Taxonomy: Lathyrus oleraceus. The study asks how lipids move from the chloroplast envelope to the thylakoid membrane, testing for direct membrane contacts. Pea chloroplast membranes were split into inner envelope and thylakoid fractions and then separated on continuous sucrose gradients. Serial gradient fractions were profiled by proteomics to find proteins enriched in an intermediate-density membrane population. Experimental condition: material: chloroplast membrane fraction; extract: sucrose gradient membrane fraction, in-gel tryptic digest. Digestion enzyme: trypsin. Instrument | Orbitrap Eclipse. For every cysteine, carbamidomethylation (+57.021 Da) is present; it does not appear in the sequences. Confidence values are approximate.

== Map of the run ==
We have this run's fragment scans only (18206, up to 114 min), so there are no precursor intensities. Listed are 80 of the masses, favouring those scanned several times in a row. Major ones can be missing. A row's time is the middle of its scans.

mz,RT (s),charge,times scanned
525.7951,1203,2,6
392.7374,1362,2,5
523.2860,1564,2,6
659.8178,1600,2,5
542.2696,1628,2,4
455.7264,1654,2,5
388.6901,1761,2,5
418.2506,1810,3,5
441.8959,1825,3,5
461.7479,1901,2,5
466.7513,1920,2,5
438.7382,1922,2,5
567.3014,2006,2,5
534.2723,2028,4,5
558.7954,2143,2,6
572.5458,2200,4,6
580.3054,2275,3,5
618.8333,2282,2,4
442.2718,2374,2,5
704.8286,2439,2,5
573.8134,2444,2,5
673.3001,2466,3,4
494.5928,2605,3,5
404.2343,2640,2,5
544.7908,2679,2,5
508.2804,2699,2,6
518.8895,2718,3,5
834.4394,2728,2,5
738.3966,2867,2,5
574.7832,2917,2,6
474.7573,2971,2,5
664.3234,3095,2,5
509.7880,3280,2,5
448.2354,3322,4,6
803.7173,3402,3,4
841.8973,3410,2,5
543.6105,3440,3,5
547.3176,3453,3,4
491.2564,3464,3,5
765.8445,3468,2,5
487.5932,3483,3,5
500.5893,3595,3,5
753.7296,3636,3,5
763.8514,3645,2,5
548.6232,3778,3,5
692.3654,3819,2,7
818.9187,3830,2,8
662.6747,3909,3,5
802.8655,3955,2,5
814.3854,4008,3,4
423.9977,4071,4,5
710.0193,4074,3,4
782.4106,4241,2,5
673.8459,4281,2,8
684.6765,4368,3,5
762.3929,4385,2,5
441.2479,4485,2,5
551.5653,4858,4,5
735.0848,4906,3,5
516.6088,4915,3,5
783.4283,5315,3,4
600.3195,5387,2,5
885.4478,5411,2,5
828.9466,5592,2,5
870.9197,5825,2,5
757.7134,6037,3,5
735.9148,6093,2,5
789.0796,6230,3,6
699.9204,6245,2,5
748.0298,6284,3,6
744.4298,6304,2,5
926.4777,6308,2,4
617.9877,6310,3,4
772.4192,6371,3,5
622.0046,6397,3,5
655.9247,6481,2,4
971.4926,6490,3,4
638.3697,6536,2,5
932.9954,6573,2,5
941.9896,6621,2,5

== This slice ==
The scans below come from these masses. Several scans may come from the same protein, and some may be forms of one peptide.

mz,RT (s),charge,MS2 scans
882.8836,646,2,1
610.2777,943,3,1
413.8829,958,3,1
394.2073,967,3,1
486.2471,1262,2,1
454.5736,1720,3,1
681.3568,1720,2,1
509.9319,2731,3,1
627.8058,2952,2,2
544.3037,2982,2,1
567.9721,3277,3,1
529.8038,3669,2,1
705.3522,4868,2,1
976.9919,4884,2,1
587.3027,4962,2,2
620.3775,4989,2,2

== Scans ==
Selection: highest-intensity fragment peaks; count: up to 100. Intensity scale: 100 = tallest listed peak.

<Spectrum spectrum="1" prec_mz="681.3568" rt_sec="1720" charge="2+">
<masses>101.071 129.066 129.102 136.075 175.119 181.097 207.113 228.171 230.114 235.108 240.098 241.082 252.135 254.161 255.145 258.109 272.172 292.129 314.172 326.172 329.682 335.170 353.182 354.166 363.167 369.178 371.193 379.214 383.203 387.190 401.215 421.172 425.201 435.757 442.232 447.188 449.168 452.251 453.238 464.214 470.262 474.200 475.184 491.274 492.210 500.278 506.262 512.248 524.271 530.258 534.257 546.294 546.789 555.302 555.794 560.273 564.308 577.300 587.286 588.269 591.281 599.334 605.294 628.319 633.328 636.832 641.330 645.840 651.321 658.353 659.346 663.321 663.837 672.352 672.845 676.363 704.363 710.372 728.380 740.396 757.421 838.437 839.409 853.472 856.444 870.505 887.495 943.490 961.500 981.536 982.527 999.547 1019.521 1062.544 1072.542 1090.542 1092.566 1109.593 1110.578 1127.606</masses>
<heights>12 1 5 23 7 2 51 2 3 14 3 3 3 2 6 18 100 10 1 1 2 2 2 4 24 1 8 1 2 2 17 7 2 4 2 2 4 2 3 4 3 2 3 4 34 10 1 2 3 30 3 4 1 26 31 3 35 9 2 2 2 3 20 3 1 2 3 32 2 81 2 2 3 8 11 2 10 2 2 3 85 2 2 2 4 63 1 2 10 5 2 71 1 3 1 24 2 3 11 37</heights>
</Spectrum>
Sequence: AYQELVKEEPR, probability 0.99
Peaks accounted for: 175.119 -> y1; 272.172 -> y2; 401.215 -> y3; 530.258 -> y4; 658.353 -> y5; 329.682 -> y5^2+; 757.421 -> y6; 379.214 -> y6^2+; 870.505 -> y7; 435.757 -> y7^2+; 999.547 -> y8; 500.278 -> y8^2+; 1127.606 -> y9; 564.308 -> y9^2+; 645.840 -> y10^2+; 235.108 -> b2; 363.167 -> b3; 492.210 -> b4; 605.294 -> b5; 704.363 -> b6; 961.500 -> b8; 1090.542 -> b9; 254.161 -> y2-H2O; 255.145 -> y2-NH3; 383.203 -> y3-H2O; 512.248 -> y4-H2O; 641.330 -> y5-NH3; 740.396 -> y6-NH3; 853.472 -> y7-NH3; 981.536 -> y8-H2O; 982.527 -> y8-NH3; 491.274 -> y8-H2O^2+; 1109.593 -> y9-H2O; 1110.578 -> y9-NH3; 555.302 -> y9-H2O^2+; 555.794 -> y9-NH3^2+; 636.832 -> y10-H2O^2+; 474.200 -> b4-H2O; 475.184 -> b4-NH3; 587.286 -> b5-H2O; 588.269 -> b5-NH3; 943.490 -> b8-H2O; 1072.542 -> b9-H2O; 207.113 -> a2; 335.170 -> a3; 464.214 -> a4; 577.300 -> a5; 676.363 -> a6; 1062.544 -> a9; 672.352 -> p-H2O^2+; 672.845 -> p-NH3^2+; 228.171 -> VK internal; 230.114 -> QE-CO internal; 240.098 -> QE-H2O internal; 258.109 -> QE internal; 292.129 -> YQ internal; 353.182 -> QEL-H2O internal; 369.178 -> KEE-H2O internal; 371.193 -> QEL internal; 387.190 -> KEE internal; 421.172 -> YQE internal; 470.262 -> QELV internal; 534.257 -> YQEL internal; 101.071 -> Imm-Q; 136.075 -> Imm-Y

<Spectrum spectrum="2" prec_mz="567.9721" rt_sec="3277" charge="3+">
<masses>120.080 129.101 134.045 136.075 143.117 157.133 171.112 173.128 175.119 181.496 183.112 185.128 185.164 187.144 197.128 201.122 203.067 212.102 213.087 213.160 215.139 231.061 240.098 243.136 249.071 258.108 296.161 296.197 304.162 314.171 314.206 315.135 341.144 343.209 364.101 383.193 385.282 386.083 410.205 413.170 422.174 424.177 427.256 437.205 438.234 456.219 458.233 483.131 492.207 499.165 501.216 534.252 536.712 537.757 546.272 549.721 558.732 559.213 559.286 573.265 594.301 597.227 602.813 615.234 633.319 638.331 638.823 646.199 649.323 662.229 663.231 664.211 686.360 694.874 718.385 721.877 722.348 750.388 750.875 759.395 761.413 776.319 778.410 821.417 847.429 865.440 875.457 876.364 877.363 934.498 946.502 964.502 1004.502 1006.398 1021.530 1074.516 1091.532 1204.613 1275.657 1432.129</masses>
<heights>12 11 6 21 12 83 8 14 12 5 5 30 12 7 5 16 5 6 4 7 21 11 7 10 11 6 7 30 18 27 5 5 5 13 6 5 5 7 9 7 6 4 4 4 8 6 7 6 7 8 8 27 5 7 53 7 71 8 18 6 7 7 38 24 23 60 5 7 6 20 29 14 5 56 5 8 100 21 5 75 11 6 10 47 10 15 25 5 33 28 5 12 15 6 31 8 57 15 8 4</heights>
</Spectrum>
Sequence: ALELAISENKVTEER, probability 0.99
Peaks accounted for: 175.119 -> y1; 304.162 -> y2; 534.252 -> y4; 633.319 -> y5; 761.413 -> y6; 875.457 -> y7; 438.234 -> y7^2+; 1004.502 -> y8; 1091.532 -> y9; 546.272 -> y9^2+; 1204.613 -> y10; 602.813 -> y10^2+; 1275.657 -> y11; 638.331 -> y11^2+; 694.874 -> y12^2+; 759.395 -> y13^2+; 185.128 -> b2; 314.171 -> b3; 427.256 -> b4; 1074.516 -> y9-NH3; 537.757 -> y9-NH3^2+; 594.301 -> y10-NH3^2+; 686.360 -> y12-NH3^2+; 750.388 -> y13-H2O^2+; 750.875 -> y13-NH3^2+; 296.161 -> b3-H2O; 157.133 -> a2; 173.128 -> IS-CO internal; 183.112 -> IS-H2O internal; 201.122 -> IS internal; 215.139 -> LE-CO internal; 243.136 -> LE internal

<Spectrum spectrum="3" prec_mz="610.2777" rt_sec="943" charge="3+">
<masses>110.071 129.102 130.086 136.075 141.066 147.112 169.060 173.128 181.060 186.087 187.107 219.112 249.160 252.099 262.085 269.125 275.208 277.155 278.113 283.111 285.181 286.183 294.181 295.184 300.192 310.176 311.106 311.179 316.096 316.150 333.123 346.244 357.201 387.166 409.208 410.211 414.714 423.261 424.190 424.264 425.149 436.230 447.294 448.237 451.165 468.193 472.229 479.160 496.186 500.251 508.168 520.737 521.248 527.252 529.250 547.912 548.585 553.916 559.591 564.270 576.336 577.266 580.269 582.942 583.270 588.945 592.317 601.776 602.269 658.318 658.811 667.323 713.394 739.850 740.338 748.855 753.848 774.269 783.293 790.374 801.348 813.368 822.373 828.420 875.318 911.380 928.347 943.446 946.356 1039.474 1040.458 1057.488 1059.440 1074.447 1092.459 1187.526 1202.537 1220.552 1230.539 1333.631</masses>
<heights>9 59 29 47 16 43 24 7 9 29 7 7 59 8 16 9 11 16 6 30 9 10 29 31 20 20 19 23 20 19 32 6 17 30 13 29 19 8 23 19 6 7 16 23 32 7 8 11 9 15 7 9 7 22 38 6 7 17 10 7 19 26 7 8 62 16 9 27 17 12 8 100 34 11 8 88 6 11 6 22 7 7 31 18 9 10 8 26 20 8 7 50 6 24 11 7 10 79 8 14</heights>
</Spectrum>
Sequence: ANM[Oxidation]YIYNDDHETAKK, probability 0.99
Peaks accounted for: 147.112 -> y1; 275.208 -> y2; 346.244 -> y3; 447.294 -> y4; 576.336 -> y5; 713.394 -> y6; 357.201 -> y6^2+; 828.420 -> y7; 414.714 -> y7^2+; 943.446 -> y8; 472.229 -> y8^2+; 1057.488 -> y9; 529.250 -> y9^2+; 1220.552 -> y10; 1333.631 -> y11; 667.323 -> y11^2+; 748.855 -> y12^2+; 822.373 -> y13^2+; 548.585 -> y13^3+; 186.087 -> b2; 333.123 -> b3; 496.186 -> b4; 129.102 -> y1-H2O; 130.086 -> y1-NH3; 1039.474 -> y9-H2O; 1040.458 -> y9-NH3; 520.737 -> y9-NH3^2+; 1202.537 -> y10-H2O; 601.776 -> y10-H2O^2+; 602.269 -> y10-NH3^2+; 658.318 -> y11-H2O^2+; 658.811 -> y11-NH3^2+; 739.850 -> y12-H2O^2+; 740.338 -> y12-NH3^2+; 790.374 -> y13-CH4SO^2+; 813.368 -> y13-H2O^2+; 169.060 -> b2-NH3; 269.125 -> b3-CH4SO; 316.096 -> b3-NH3; 479.160 -> b4-NH3; 468.193 -> a4; 588.945 -> p-CH4SO^3+; 249.160 -> YI-CO internal; 262.085 -> NM[Oxidation] internal; 277.155 -> YI internal; 278.113 -> YN internal; 283.111 -> M[Oxidation]Y-CO internal; 311.106 -> M[Oxidation]Y internal; 424.190 -> M[Oxidation]YI internal; 425.149 -> NM[Oxidation]Y internal; 508.168 -> YNDD internal; 110.071 -> Imm-H; 136.075 -> Imm-Y

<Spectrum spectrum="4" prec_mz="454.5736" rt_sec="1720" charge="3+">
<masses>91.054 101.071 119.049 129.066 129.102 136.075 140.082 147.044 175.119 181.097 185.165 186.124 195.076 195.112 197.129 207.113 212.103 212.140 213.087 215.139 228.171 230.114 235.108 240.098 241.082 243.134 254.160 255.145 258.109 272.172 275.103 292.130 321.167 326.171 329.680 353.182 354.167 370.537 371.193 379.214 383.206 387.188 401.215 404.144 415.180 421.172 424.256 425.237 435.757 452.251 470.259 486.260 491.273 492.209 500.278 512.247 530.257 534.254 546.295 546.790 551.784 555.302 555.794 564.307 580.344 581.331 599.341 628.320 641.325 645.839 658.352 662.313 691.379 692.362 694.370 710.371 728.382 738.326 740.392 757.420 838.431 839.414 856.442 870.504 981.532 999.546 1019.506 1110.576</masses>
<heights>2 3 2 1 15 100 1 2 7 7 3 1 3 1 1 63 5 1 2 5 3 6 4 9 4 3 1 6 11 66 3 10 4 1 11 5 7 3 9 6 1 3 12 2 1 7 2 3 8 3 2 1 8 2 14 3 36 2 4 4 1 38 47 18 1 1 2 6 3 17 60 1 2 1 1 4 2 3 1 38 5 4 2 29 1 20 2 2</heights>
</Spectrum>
The same neutral mass as scan 1, in a different charge state and at about the same time. The peaks in common include scan 1's y6, y6^2+, y7, y7^2+, y8, y8^2+, y9^2+ and y10^2+.
Sequence: AYQELVKEEPR, probability 0.99
Peaks accounted for: 175.119 -> y1; 272.172 -> y2; 401.215 -> y3; 530.257 -> y4; 658.352 -> y5; 329.680 -> y5^2+; 757.420 -> y6; 379.214 -> y6^2+; 870.504 -> y7; 435.757 -> y7^2+; 999.546 -> y8; 500.278 -> y8^2+; 564.307 -> y9^2+; 645.839 -> y10^2+; 235.108 -> b2; 492.209 -> b4; 254.160 -> y2-H2O; 255.145 -> y2-NH3; 383.206 -> y3-H2O; 512.247 -> y4-H2O; 641.325 -> y5-NH3; 321.167 -> y5-NH3^2+; 740.392 -> y6-NH3; 981.532 -> y8-H2O; 491.273 -> y8-H2O^2+; 1110.576 -> y9-NH3; 555.302 -> y9-H2O^2+; 555.794 -> y9-NH3^2+; 207.113 -> a2; 215.139 -> EL-CO internal; 228.171 -> VK internal; 230.114 -> QE-CO internal; 240.098 -> QE-H2O internal; 243.134 -> EL internal; 258.109 -> QE internal; 292.130 -> YQ internal; 353.182 -> QEL-H2O internal; 371.193 -> QEL internal; 387.188 -> KEE internal; 421.172 -> YQE internal; 470.259 -> QELV internal; 534.254 -> YQEL internal; 101.071 -> Imm-Q; 136.075 -> Imm-Y

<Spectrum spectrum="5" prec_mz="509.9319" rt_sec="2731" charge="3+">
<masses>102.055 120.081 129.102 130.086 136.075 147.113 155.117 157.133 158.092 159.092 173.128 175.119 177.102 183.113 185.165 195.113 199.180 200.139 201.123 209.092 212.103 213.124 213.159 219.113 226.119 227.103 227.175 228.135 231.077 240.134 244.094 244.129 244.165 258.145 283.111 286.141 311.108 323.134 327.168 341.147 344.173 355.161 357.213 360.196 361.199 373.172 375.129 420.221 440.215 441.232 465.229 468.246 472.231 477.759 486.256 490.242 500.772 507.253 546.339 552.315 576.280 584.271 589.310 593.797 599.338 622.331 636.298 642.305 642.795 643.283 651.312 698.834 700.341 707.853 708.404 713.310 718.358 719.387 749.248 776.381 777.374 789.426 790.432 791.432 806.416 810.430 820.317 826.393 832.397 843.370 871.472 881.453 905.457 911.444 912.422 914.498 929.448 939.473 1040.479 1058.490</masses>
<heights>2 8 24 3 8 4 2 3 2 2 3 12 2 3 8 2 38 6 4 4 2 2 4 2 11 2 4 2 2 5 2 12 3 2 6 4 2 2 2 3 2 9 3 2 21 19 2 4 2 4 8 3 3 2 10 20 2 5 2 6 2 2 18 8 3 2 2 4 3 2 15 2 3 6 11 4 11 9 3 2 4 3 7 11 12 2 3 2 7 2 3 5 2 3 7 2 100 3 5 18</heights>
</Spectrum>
Sequence: LIDKEPNEVEWR, probability 0.99
Peaks accounted for: 175.119 -> y1; 361.199 -> y2; 490.242 -> y3; 589.310 -> y4; 718.358 -> y5; 832.397 -> y6; 929.448 -> y7; 465.229 -> y7^2+; 1058.490 -> y8; 593.797 -> y9^2+; 651.312 -> y10^2+; 707.853 -> y11^2+; 227.175 -> b2; 599.338 -> b5; 810.430 -> b7; 939.473 -> b8; 158.092 -> y1-NH3; 344.173 -> y2-NH3; 472.231 -> y3-H2O; 700.341 -> y5-H2O; 911.444 -> y7-H2O; 912.422 -> y7-NH3; 1040.479 -> y8-H2O; 642.305 -> y10-H2O^2+; 642.795 -> y10-NH3^2+; 199.180 -> a2; 209.092 -> EP-H2O internal; 212.103 -> PN internal; 227.103 -> EP internal; 240.134 -> KE-H2O internal; 244.094 -> NE internal; 244.129 -> DK internal; 258.145 -> KE internal; 323.134 -> EPN-H2O internal; 341.147 -> EPN internal; 355.161 -> DKE-H2O internal; 357.213 -> IDK internal; 373.172 -> DKE internal; 440.215 -> PNEV internal; 486.256 -> IDKE internal; 102.055 -> Imm-E; 159.092 -> Imm-W

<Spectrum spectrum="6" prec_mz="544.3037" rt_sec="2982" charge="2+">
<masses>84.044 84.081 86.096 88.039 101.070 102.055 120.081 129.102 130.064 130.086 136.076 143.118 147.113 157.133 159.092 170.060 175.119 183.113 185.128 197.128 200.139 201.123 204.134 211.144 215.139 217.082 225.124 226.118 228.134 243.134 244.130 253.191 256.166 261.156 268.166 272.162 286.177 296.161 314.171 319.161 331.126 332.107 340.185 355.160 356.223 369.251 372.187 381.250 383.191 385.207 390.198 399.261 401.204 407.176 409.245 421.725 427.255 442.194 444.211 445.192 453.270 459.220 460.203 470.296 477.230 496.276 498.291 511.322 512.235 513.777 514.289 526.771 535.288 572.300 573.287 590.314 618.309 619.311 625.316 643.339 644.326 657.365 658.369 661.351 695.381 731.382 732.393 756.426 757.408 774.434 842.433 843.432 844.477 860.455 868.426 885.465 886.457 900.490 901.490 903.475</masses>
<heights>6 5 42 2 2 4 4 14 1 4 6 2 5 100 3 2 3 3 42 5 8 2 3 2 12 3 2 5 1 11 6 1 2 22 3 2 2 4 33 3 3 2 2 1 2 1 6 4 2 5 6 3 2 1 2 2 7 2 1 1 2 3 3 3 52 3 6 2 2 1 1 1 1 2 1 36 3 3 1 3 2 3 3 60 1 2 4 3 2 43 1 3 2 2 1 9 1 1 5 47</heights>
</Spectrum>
Compared with scan 2, this peptide measures about 614.30 Da lighter. Shared peaks include scan 2's b2, b3 and b4. Moved by the same mass: scan 2's y6 to 147.113 (y1 here), y7 to 261.156 (y2 here), y8 to 390.198 (y3 here), y9 to 477.230 (y4 here), y10 to 590.314 (y5 here).
Sequence: ALELAISENK, probability 0.99
Peaks accounted for: 147.113 -> y1; 261.156 -> y2; 390.198 -> y3; 477.230 -> y4; 590.314 -> y5; 661.351 -> y6; 774.434 -> y7; 903.475 -> y8; 185.128 -> b2; 314.171 -> b3; 427.255 -> b4; 498.291 -> b5; 129.102 -> y1-H2O; 130.086 -> y1-NH3; 244.130 -> y2-NH3; 372.187 -> y3-H2O; 459.220 -> y4-H2O; 460.203 -> y4-NH3; 572.300 -> y5-H2O; 573.287 -> y5-NH3; 643.339 -> y6-H2O; 644.326 -> y6-NH3; 756.426 -> y7-H2O; 757.408 -> y7-NH3; 885.465 -> y8-H2O; 886.457 -> y8-NH3; 296.161 -> b3-H2O; 409.245 -> b4-H2O; 157.133 -> a2; 286.177 -> a3; 399.261 -> a4; 470.296 -> a5; 183.113 -> IS-H2O internal; 201.123 -> IS internal; 215.139 -> LE-CO internal; 217.082 -> SE internal; 225.124 -> LE-H2O internal; 243.134 -> LE internal; 272.162 -> AIS internal; 331.126 -> SEN internal; 401.204 -> AISE internal; 444.211 -> ISEN internal; 84.044 -> Imm-E-H2O; 84.081 -> Imm-K-NH3; 86.096 -> Imm-L/I; 102.055 -> Imm-E

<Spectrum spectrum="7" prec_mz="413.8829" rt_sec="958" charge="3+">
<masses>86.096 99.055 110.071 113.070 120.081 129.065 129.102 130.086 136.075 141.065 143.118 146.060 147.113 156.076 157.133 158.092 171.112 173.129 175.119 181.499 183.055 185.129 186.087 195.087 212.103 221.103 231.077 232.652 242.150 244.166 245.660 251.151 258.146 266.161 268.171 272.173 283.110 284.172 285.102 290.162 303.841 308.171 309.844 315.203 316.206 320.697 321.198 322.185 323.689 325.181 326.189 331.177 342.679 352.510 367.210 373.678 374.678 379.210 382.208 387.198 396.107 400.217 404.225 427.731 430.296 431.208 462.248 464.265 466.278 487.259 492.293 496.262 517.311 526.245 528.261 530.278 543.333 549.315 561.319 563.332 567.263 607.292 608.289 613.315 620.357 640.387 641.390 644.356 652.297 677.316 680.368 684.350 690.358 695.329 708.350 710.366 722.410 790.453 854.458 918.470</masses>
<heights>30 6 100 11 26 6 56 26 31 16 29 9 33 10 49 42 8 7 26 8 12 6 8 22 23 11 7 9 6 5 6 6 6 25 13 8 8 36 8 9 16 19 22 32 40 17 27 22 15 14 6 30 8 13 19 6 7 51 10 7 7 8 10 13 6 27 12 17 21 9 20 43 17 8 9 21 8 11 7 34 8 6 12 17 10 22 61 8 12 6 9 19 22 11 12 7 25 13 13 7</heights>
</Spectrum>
Sequence: ALHGLAM[Oxidation]VM[Oxidation]HK, probability 0.99
Peaks accounted for: 147.113 -> y1; 284.172 -> y2; 431.208 -> y3; 530.278 -> y4; 677.316 -> y5; 374.678 -> y6^2+; 528.261 -> y9^2+; 352.510 -> y9^3+; 185.129 -> b2; 322.185 -> b3; 379.210 -> b4; 492.293 -> b5; 563.332 -> b6; 710.366 -> b7; 129.102 -> y1-H2O; 130.086 -> y1-NH3; 266.161 -> y2-H2O; 367.210 -> y3-CH4SO; 466.278 -> y4-CH4SO; 613.315 -> y5-CH4SO; 684.350 -> y6-CH4SO; 342.679 -> y6-CH4SO^2+; 854.458 -> y8-CH4SO; 496.262 -> y9-CH4SO^2+; 157.133 -> a2; 242.150 -> GLA internal; 308.171 -> LHG internal; 86.096 -> Imm-L/I; 110.071 -> Imm-H

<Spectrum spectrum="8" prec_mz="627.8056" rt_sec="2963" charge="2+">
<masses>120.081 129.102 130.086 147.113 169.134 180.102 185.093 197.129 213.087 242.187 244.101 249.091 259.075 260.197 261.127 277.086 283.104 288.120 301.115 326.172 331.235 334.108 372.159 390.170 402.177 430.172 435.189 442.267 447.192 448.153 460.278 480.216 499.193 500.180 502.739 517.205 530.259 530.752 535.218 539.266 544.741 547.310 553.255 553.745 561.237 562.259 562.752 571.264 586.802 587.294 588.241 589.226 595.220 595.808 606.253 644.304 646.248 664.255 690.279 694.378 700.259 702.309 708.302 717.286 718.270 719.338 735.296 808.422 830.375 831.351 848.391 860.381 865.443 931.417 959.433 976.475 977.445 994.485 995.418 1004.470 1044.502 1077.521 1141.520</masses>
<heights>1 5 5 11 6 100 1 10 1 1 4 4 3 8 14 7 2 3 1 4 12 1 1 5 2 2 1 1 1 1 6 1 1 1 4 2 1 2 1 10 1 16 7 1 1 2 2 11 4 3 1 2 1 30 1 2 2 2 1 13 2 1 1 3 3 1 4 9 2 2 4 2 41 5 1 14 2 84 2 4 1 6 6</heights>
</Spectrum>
Sequence: LM[Oxidation]EGNFSEALK, probability 0.99
Peaks accounted for: 147.113 -> y1; 260.197 -> y2; 331.235 -> y3; 460.278 -> y4; 547.310 -> y5; 694.378 -> y6; 808.422 -> y7; 865.443 -> y8; 994.485 -> y9; 1141.520 -> y10; 571.264 -> y10^2+; 261.127 -> b2; 390.170 -> b3; 447.192 -> b4; 561.237 -> b5; 708.302 -> b6; 995.418 -> b9; 129.102 -> y1-H2O; 130.086 -> y1-NH3; 242.187 -> y2-H2O; 442.267 -> y4-H2O; 976.475 -> y9-H2O; 1077.521 -> y10-CH4SO; 539.266 -> y10-CH4SO^2+; 562.259 -> y10-H2O^2+; 562.752 -> y10-NH3^2+; 197.129 -> b2-CH4SO; 326.172 -> b3-CH4SO; 372.159 -> b3-H2O; 644.304 -> b6-CH4SO; 860.381 -> b8-CH4SO; 931.417 -> b9-CH4SO; 1044.502 -> b10-CH4SO; 595.808 -> p-CH4SO^2+; 249.091 -> M[Oxidation]E-CO internal; 259.075 -> M[Oxidation]E-H2O internal; 277.086 -> M[Oxidation]E internal; 283.104 -> EGN-H2O internal; 288.120 -> SEA internal; 301.115 -> EGN internal; 334.108 -> M[Oxidation]EG internal; 435.189 -> FSEA internal; 448.153 -> M[Oxidation]EGN internal; 120.081 -> Imm-F

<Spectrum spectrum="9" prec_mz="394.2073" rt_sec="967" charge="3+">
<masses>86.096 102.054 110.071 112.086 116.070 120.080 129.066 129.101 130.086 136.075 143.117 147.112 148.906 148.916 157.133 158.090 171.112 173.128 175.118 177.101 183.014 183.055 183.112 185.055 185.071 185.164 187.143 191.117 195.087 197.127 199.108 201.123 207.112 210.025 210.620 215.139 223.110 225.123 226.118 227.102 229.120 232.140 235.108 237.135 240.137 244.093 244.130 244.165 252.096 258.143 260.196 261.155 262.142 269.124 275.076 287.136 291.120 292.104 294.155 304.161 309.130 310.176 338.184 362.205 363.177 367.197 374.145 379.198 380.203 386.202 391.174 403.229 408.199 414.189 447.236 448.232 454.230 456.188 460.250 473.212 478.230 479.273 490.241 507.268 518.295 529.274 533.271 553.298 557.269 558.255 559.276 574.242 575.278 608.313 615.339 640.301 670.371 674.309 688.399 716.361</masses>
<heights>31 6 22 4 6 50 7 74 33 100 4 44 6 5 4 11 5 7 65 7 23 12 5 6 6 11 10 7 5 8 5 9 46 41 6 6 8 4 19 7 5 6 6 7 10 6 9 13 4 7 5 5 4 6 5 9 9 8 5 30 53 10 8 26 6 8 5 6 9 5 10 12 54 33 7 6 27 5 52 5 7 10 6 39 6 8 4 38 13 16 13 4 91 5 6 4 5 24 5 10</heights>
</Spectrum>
Sequence: unassigned

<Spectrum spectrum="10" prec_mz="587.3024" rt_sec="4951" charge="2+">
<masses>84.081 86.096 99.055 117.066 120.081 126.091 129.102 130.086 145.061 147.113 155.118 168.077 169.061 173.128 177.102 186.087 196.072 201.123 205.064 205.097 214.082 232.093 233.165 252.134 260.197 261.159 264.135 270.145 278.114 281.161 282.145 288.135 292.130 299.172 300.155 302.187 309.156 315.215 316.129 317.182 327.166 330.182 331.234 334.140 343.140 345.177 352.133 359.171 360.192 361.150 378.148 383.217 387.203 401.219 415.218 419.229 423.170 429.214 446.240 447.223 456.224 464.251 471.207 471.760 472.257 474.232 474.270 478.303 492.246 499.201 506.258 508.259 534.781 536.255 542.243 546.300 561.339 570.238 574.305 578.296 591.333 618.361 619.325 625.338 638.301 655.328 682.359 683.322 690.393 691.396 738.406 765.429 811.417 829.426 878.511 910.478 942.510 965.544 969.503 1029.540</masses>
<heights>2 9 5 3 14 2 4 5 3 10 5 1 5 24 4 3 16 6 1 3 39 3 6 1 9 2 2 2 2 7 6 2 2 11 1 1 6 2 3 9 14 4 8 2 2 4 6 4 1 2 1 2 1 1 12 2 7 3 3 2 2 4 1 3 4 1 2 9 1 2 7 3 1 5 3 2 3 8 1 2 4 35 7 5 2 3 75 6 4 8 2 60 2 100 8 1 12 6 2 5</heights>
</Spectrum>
Sequence: GSSLFGM[Oxidation]FALK, probability 0.99
Peaks accounted for: 147.113 -> y1; 260.197 -> y2; 331.234 -> y3; 478.303 -> y4; 625.338 -> y5; 682.359 -> y6; 829.426 -> y7; 415.218 -> y7^2+; 942.510 -> y8; 471.760 -> y8^2+; 1029.540 -> y9; 145.061 -> b2; 232.093 -> b3; 345.177 -> b4; 492.246 -> b5; 129.102 -> y1-H2O; 130.086 -> y1-NH3; 561.339 -> y5-CH4SO; 618.361 -> y6-CH4SO; 765.429 -> y7-CH4SO; 383.217 -> y7-CH4SO^2+; 878.511 -> y8-CH4SO; 965.544 -> y9-CH4SO; 214.082 -> b3-H2O; 327.166 -> b4-H2O; 474.232 -> b5-H2O; 117.066 -> a2; 317.182 -> a4; 464.251 -> a5; 578.296 -> p-H2O^2+; 173.128 -> SL-CO internal; 177.102 -> FG-CO internal; 201.123 -> SL internal; 205.064 -> GM[Oxidation] internal; 205.097 -> FG internal; 233.165 -> LF-CO internal; 261.159 -> LF internal; 352.133 -> FGM[Oxidation] internal; 423.170 -> GM[Oxidation]FA internal; 499.201 -> FGM[Oxidation]F internal; 84.081 -> Imm-K-NH3; 86.096 -> Imm-L/I; 120.081 -> Imm-F

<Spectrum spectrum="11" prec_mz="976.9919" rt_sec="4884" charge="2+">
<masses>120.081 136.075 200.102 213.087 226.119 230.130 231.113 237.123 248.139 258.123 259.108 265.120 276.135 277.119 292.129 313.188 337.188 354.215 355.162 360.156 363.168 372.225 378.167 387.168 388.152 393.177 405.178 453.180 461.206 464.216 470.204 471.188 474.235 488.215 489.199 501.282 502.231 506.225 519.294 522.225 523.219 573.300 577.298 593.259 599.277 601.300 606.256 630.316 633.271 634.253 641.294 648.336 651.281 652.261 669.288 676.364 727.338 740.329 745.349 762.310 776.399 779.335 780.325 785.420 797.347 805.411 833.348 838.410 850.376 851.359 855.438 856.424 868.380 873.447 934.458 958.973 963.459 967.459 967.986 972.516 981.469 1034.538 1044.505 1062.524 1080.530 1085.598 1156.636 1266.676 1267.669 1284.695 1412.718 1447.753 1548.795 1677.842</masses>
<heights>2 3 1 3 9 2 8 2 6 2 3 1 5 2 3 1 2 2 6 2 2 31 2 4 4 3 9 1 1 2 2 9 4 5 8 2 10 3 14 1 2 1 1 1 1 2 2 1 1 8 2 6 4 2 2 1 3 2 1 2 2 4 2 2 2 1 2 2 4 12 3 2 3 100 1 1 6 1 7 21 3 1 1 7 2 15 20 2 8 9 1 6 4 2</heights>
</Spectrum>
Sequence: QFETYQALVPQEFPQK, probability 0.99
Peaks accounted for: 372.225 -> y3; 519.294 -> y4; 648.336 -> y5; 776.399 -> y6; 873.447 -> y7; 972.516 -> y8; 1085.598 -> y9; 1156.636 -> y10; 1284.695 -> y11; 1447.753 -> y12; 1548.795 -> y13; 1677.842 -> y14; 276.135 -> b2; 405.178 -> b3; 506.225 -> b4; 669.288 -> b5; 797.347 -> b6; 868.380 -> b7; 981.469 -> b8; 1080.530 -> b9; 354.215 -> y3-H2O; 501.282 -> y4-H2O; 855.438 -> y7-H2O; 856.424 -> y7-NH3; 1266.676 -> y11-H2O; 1267.669 -> y11-NH3; 258.123 -> b2-H2O; 259.108 -> b2-NH3; 387.168 -> b3-H2O; 388.152 -> b3-NH3; 488.215 -> b4-H2O; 489.199 -> b4-NH3; 651.281 -> b5-H2O; 652.261 -> b5-NH3; 779.335 -> b6-H2O; 780.325 -> b6-NH3; 850.376 -> b7-H2O; 851.359 -> b7-NH3; 963.459 -> b8-H2O; 1062.524 -> b9-H2O; 248.139 -> a2; 641.294 -> a5; 967.986 -> p-H2O^2+; 200.102 -> QA internal; 226.119 -> PQ internal; 237.123 -> TY-CO internal; 265.120 -> TY internal; 277.119 -> FE internal; 292.129 -> YQ internal; 313.188 -> QAL internal; 355.162 -> PQE internal; 360.156 -> FET-H2O internal; 363.168 -> YQA internal; 378.167 -> FET internal; 393.177 -> TYQ internal; 464.216 -> TYQA internal; 502.231 -> PQEF internal; 727.338 -> PQEFPQ internal; 120.081 -> Imm-F; 136.075 -> Imm-Y

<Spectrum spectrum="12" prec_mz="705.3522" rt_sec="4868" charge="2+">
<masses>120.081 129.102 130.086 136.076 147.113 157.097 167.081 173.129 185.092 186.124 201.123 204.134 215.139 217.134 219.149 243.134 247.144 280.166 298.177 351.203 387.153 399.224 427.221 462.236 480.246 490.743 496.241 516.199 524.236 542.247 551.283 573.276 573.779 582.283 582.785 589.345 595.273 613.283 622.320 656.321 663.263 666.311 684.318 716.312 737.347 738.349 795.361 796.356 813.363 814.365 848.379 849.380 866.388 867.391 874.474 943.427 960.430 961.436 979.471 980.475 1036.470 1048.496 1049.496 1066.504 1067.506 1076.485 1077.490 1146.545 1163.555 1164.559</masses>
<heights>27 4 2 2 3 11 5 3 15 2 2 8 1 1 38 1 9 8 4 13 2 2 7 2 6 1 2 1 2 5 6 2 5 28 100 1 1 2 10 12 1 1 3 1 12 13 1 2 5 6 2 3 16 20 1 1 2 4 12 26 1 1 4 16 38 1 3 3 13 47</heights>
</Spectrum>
Sequence: VFPSLEDAAEFGK, probability 0.99
Peaks accounted for: 147.113 -> y1; 204.134 -> y2; 351.203 -> y3; 480.246 -> y4; 551.283 -> y5; 622.320 -> y6; 737.347 -> y7; 866.388 -> y8; 979.471 -> y9; 1066.504 -> y10; 1163.555 -> y11; 582.283 -> y11^2+; 247.144 -> b2; 129.102 -> y1-H2O; 130.086 -> y1-NH3; 186.124 -> y2-H2O; 462.236 -> y4-H2O; 848.379 -> y8-H2O; 1048.496 -> y10-H2O; 573.276 -> y11-H2O^2+; 219.149 -> a2; 280.166 -> PSL-H2O internal; 298.177 -> PSL internal; 387.153 -> EDAA internal; 427.221 -> PSLE internal; 542.247 -> PSLED internal; 613.283 -> PSLEDA internal; 120.081 -> Imm-F

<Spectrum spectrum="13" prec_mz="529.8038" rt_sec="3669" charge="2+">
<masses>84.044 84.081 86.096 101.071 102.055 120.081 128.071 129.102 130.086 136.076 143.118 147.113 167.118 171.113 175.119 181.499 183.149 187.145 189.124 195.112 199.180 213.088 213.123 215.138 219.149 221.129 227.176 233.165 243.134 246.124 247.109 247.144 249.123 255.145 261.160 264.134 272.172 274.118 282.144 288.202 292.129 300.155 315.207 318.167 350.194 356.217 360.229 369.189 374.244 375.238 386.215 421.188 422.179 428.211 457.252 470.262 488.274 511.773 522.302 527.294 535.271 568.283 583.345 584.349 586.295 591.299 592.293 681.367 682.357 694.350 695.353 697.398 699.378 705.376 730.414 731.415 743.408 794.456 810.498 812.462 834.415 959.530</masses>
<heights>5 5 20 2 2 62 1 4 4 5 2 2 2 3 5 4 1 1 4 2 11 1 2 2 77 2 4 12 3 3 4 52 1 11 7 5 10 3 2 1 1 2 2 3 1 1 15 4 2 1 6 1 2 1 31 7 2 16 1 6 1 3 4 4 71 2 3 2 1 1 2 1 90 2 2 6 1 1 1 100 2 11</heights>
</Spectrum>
Sequence: VFLLEANPR, probability 0.99
Peaks accounted for: 175.119 -> y1; 272.172 -> y2; 386.215 -> y3; 457.252 -> y4; 586.295 -> y5; 699.378 -> y6; 350.194 -> y6^2+; 812.462 -> y7; 959.530 -> y8; 247.144 -> b2; 360.229 -> b3; 255.145 -> y2-NH3; 369.189 -> y3-NH3; 568.283 -> y5-H2O; 681.367 -> y6-H2O; 682.357 -> y6-NH3; 794.456 -> y7-H2O; 584.349 -> b5-H2O; 219.149 -> a2; 199.180 -> LL-CO internal; 215.138 -> LE-CO internal; 227.176 -> LL internal; 233.165 -> FL-CO internal; 243.134 -> LE internal; 261.160 -> FL internal; 356.217 -> LLE internal; 374.244 -> FLL internal; 428.211 -> LEAN internal; 84.044 -> Imm-E-H2O; 86.096 -> Imm-L/I; 102.055 -> Imm-E; 120.081 -> Imm-F

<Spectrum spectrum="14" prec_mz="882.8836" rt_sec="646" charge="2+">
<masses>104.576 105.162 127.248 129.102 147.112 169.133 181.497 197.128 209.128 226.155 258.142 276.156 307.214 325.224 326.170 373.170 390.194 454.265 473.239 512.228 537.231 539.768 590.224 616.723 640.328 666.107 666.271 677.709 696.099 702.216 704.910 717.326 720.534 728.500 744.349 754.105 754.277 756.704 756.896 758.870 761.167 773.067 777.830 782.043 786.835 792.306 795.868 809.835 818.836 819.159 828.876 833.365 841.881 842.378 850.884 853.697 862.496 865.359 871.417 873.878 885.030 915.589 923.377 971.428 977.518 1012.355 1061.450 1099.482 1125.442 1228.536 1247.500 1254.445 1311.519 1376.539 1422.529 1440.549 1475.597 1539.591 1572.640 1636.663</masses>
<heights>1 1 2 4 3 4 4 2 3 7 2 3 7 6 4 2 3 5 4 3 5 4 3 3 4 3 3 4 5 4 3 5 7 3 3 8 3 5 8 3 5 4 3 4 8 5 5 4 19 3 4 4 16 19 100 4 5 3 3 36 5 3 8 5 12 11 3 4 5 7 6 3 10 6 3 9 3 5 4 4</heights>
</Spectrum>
Sequence: KPVEGESDEQEM[Oxidation]NEK, probability 0.99
Peaks accounted for: 147.112 -> y1; 276.156 -> y2; 390.194 -> y3; 537.231 -> y4; 666.271 -> y5; 923.377 -> y7; 1125.442 -> y9; 1311.519 -> y11; 1440.549 -> y12; 1539.591 -> y13; 1636.663 -> y14; 818.836 -> y14^2+; 226.155 -> b2; 325.224 -> b3; 454.265 -> b4; 640.328 -> b6; 842.378 -> b8; 971.428 -> b9; 1099.482 -> b10; 1228.536 -> b11; 809.835 -> b14^2+; 129.102 -> y1-H2O; 258.142 -> y2-H2O; 373.170 -> y3-NH3; 1247.500 -> y11-CH4SO; 1376.539 -> y12-CH4SO; 1422.529 -> y12-H2O; 786.835 -> y14-CH4SO^2+; 209.128 -> b2-NH3; 307.214 -> b3-H2O; 850.884 -> p-CH4SO^2+; 873.878 -> p-H2O^2+; 326.170 -> PVE internal

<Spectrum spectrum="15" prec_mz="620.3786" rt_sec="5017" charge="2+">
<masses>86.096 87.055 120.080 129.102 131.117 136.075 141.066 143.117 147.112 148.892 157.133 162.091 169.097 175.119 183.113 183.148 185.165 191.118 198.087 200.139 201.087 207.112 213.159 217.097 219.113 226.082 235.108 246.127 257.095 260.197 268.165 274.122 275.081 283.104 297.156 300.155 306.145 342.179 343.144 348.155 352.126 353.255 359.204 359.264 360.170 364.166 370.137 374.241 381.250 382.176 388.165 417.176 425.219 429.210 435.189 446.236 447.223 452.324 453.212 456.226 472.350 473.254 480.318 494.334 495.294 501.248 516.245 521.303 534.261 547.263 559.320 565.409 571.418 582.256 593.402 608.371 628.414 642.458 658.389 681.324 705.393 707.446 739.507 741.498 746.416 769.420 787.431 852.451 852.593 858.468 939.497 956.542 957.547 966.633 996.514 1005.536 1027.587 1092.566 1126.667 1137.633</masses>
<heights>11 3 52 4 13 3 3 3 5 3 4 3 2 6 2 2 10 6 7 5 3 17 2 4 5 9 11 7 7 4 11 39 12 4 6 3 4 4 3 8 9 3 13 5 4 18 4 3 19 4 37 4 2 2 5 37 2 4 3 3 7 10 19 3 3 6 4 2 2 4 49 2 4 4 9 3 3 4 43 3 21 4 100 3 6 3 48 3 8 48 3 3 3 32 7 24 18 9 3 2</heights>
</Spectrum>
Sequence: LCNIPAVLVLK, probability 0.99
Peaks accounted for: 147.112 -> y1; 260.197 -> y2; 359.264 -> y3; 472.350 -> y4; 571.418 -> y5; 642.458 -> y6; 739.507 -> y7; 852.593 -> y8; 966.633 -> y9; 1126.667 -> y10; 274.122 -> b2; 388.165 -> b3; 501.248 -> b4; 129.102 -> y1-H2O; 246.127 -> a2; 360.170 -> a3; 473.254 -> a4; 268.165 -> PAV internal; 381.250 -> IPAV internal; 480.318 -> PAVLV internal; 593.402 -> PAVLVL internal; 86.096 -> Imm-L/I; 87.055 -> Imm-N
Probably mixed in: FSFAEVLSPSR/2 at m/z 620.32, with 175.119 -> y1; 235.108 -> b2; 359.204 -> y3; 382.176 -> b3; 446.236 -> y4; 453.212 -> b4; 559.320 -> y5; 582.256 -> b5; 658.389 -> y6; 681.324 -> b6; 787.431 -> y7; 858.468 -> y8; 1005.536 -> y9; 1092.566 -> y10

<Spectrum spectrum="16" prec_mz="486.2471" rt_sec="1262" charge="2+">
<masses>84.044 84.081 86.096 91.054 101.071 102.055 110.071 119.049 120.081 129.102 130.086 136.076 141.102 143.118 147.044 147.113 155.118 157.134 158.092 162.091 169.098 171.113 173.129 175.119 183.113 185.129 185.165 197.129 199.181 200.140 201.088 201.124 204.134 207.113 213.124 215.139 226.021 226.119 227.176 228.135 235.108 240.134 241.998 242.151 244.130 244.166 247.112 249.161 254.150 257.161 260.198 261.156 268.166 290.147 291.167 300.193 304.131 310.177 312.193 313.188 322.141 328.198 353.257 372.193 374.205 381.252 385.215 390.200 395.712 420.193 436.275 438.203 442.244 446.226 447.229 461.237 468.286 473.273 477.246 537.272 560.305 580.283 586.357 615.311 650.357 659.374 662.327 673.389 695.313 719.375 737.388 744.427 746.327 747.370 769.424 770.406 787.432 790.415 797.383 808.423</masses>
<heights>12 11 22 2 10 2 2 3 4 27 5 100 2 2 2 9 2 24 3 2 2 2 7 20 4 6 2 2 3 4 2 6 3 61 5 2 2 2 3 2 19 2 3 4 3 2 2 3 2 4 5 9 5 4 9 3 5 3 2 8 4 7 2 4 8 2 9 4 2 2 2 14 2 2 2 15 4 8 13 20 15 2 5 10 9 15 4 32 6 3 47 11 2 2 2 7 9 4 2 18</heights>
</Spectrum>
Sequence: YASLVM[Oxidation]SGK, probability 0.99
Peaks accounted for: 147.113 -> y1; 204.134 -> y2; 291.167 -> y3; 438.203 -> y4; 537.272 -> y5; 650.357 -> y6; 737.388 -> y7; 808.423 -> y8; 235.108 -> b2; 322.141 -> b3; 129.102 -> y1-H2O; 130.086 -> y1-NH3; 374.205 -> y4-CH4SO; 420.193 -> y4-H2O; 473.273 -> y5-CH4SO; 586.357 -> y6-CH4SO; 673.389 -> y7-CH4SO; 719.375 -> y7-H2O; 744.427 -> y8-CH4SO; 790.415 -> y8-H2O; 395.712 -> y8-H2O^2+; 304.131 -> b3-H2O; 207.113 -> a2; 477.246 -> p-H2O^2+; 173.129 -> SL-CO internal; 183.113 -> SL-H2O internal; 201.124 -> SL internal; 247.112 -> VM[Oxidation] internal; 300.193 -> SLV internal; 447.229 -> SLVM[Oxidation] internal; 84.081 -> Imm-K-NH3; 86.096 -> Imm-L/I; 136.076 -> Imm-Y
Probably mixed in: ALQVVAENK/2 at m/z 486.28, with 185.129 -> b2; 261.156 -> y2; 313.188 -> b3; 390.200 -> y3; 461.237 -> y4; 560.305 -> y5; 659.374 -> y6; 787.432 -> y7

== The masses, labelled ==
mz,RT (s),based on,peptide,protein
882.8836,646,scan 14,KPVEGESDEQEM[Oxidation]NEK,Chloroplast lumen common family protein (A0A9D4WP59)
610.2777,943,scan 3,ANM[Oxidation]YIYNDDHETAKK,Chloroplast lumen common family protein (A0A9D5B0S9)
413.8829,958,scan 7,ALHGLAM[Oxidation]VM[Oxidation]HK,Chloroplast lumen common family protein (A0A9D4WP59)
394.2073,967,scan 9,unknown,-
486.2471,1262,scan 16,YASLVM[Oxidation]SGK,"Carbamoyl phosphate synthase arginine-specific large chain, chloroplastic (A0A9D5AP59)"
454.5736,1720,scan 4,AYQELVKEEPR,Chloroplast lumen common family protein (A0A9D5B0S9)
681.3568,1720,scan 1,AYQELVKEEPR,Chloroplast lumen common family protein (A0A9D5B0S9)
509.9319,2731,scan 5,LIDKEPNEVEWR,Chloroplast lumen common family protein (A0A9D4WP59)
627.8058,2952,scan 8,LM[Oxidation]EGNFSEALK,Chloroplast lumen common family protein (A0A9D5B0S9)
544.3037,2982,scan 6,ALELAISENK,Chloroplast lumen common family protein (A0A9D4WP59)
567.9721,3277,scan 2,ALELAISENKVTEER,Chloroplast lumen common family protein (A0A9D4WP59)
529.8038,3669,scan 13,VFLLEANPR,"Carbamoyl phosphate synthase arginine-specific large chain, chloroplastic (A0A9D5AP59)"
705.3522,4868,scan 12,VFPSLEDAAEFGK,"Divinyl chlorophyllide a 8-vinyl-reductase, chloroplastic (A0A9D5H074)"
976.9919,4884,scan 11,QFETYQALVPQEFPQK,Chloroplast lumen common family protein (A0A9D4WP59)
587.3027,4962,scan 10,GSSLFGM[Oxidation]FALK,Structural constituent of ribosome (A0A9D4WYY3)
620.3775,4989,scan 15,LCNIPAVLVLK,"Carbamoyl phosphate synthase arginine-specific large chain, chloroplastic (A0A9D5AP59)"

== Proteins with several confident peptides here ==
- Scans 1, 3, 4 and 8: 3 peptides of Chloroplast lumen common family protein (KIW84_031785, A0A9D5B0S9). These scans cover residues 186-200 and 271-292 of its 357 residues.
- Scans 2, 5, 6, 7, 11 and 14: 6 peptides of Chloroplast lumen common family protein (KIW84_052083, A0A9D4WP59). These scans cover residues 116-130, 165-176, 209-219, 233-247 and 303-318 of its 348 residues.
- Scans 13, 15 and 16: 3 peptides of Carbamoyl phosphate synthase arginine-specific large chain, chloroplastic (KIW84_057661, A0A9D5AP59). These scans cover residues 928-936, 955-963 and 1074-1084 of its 1169 residues.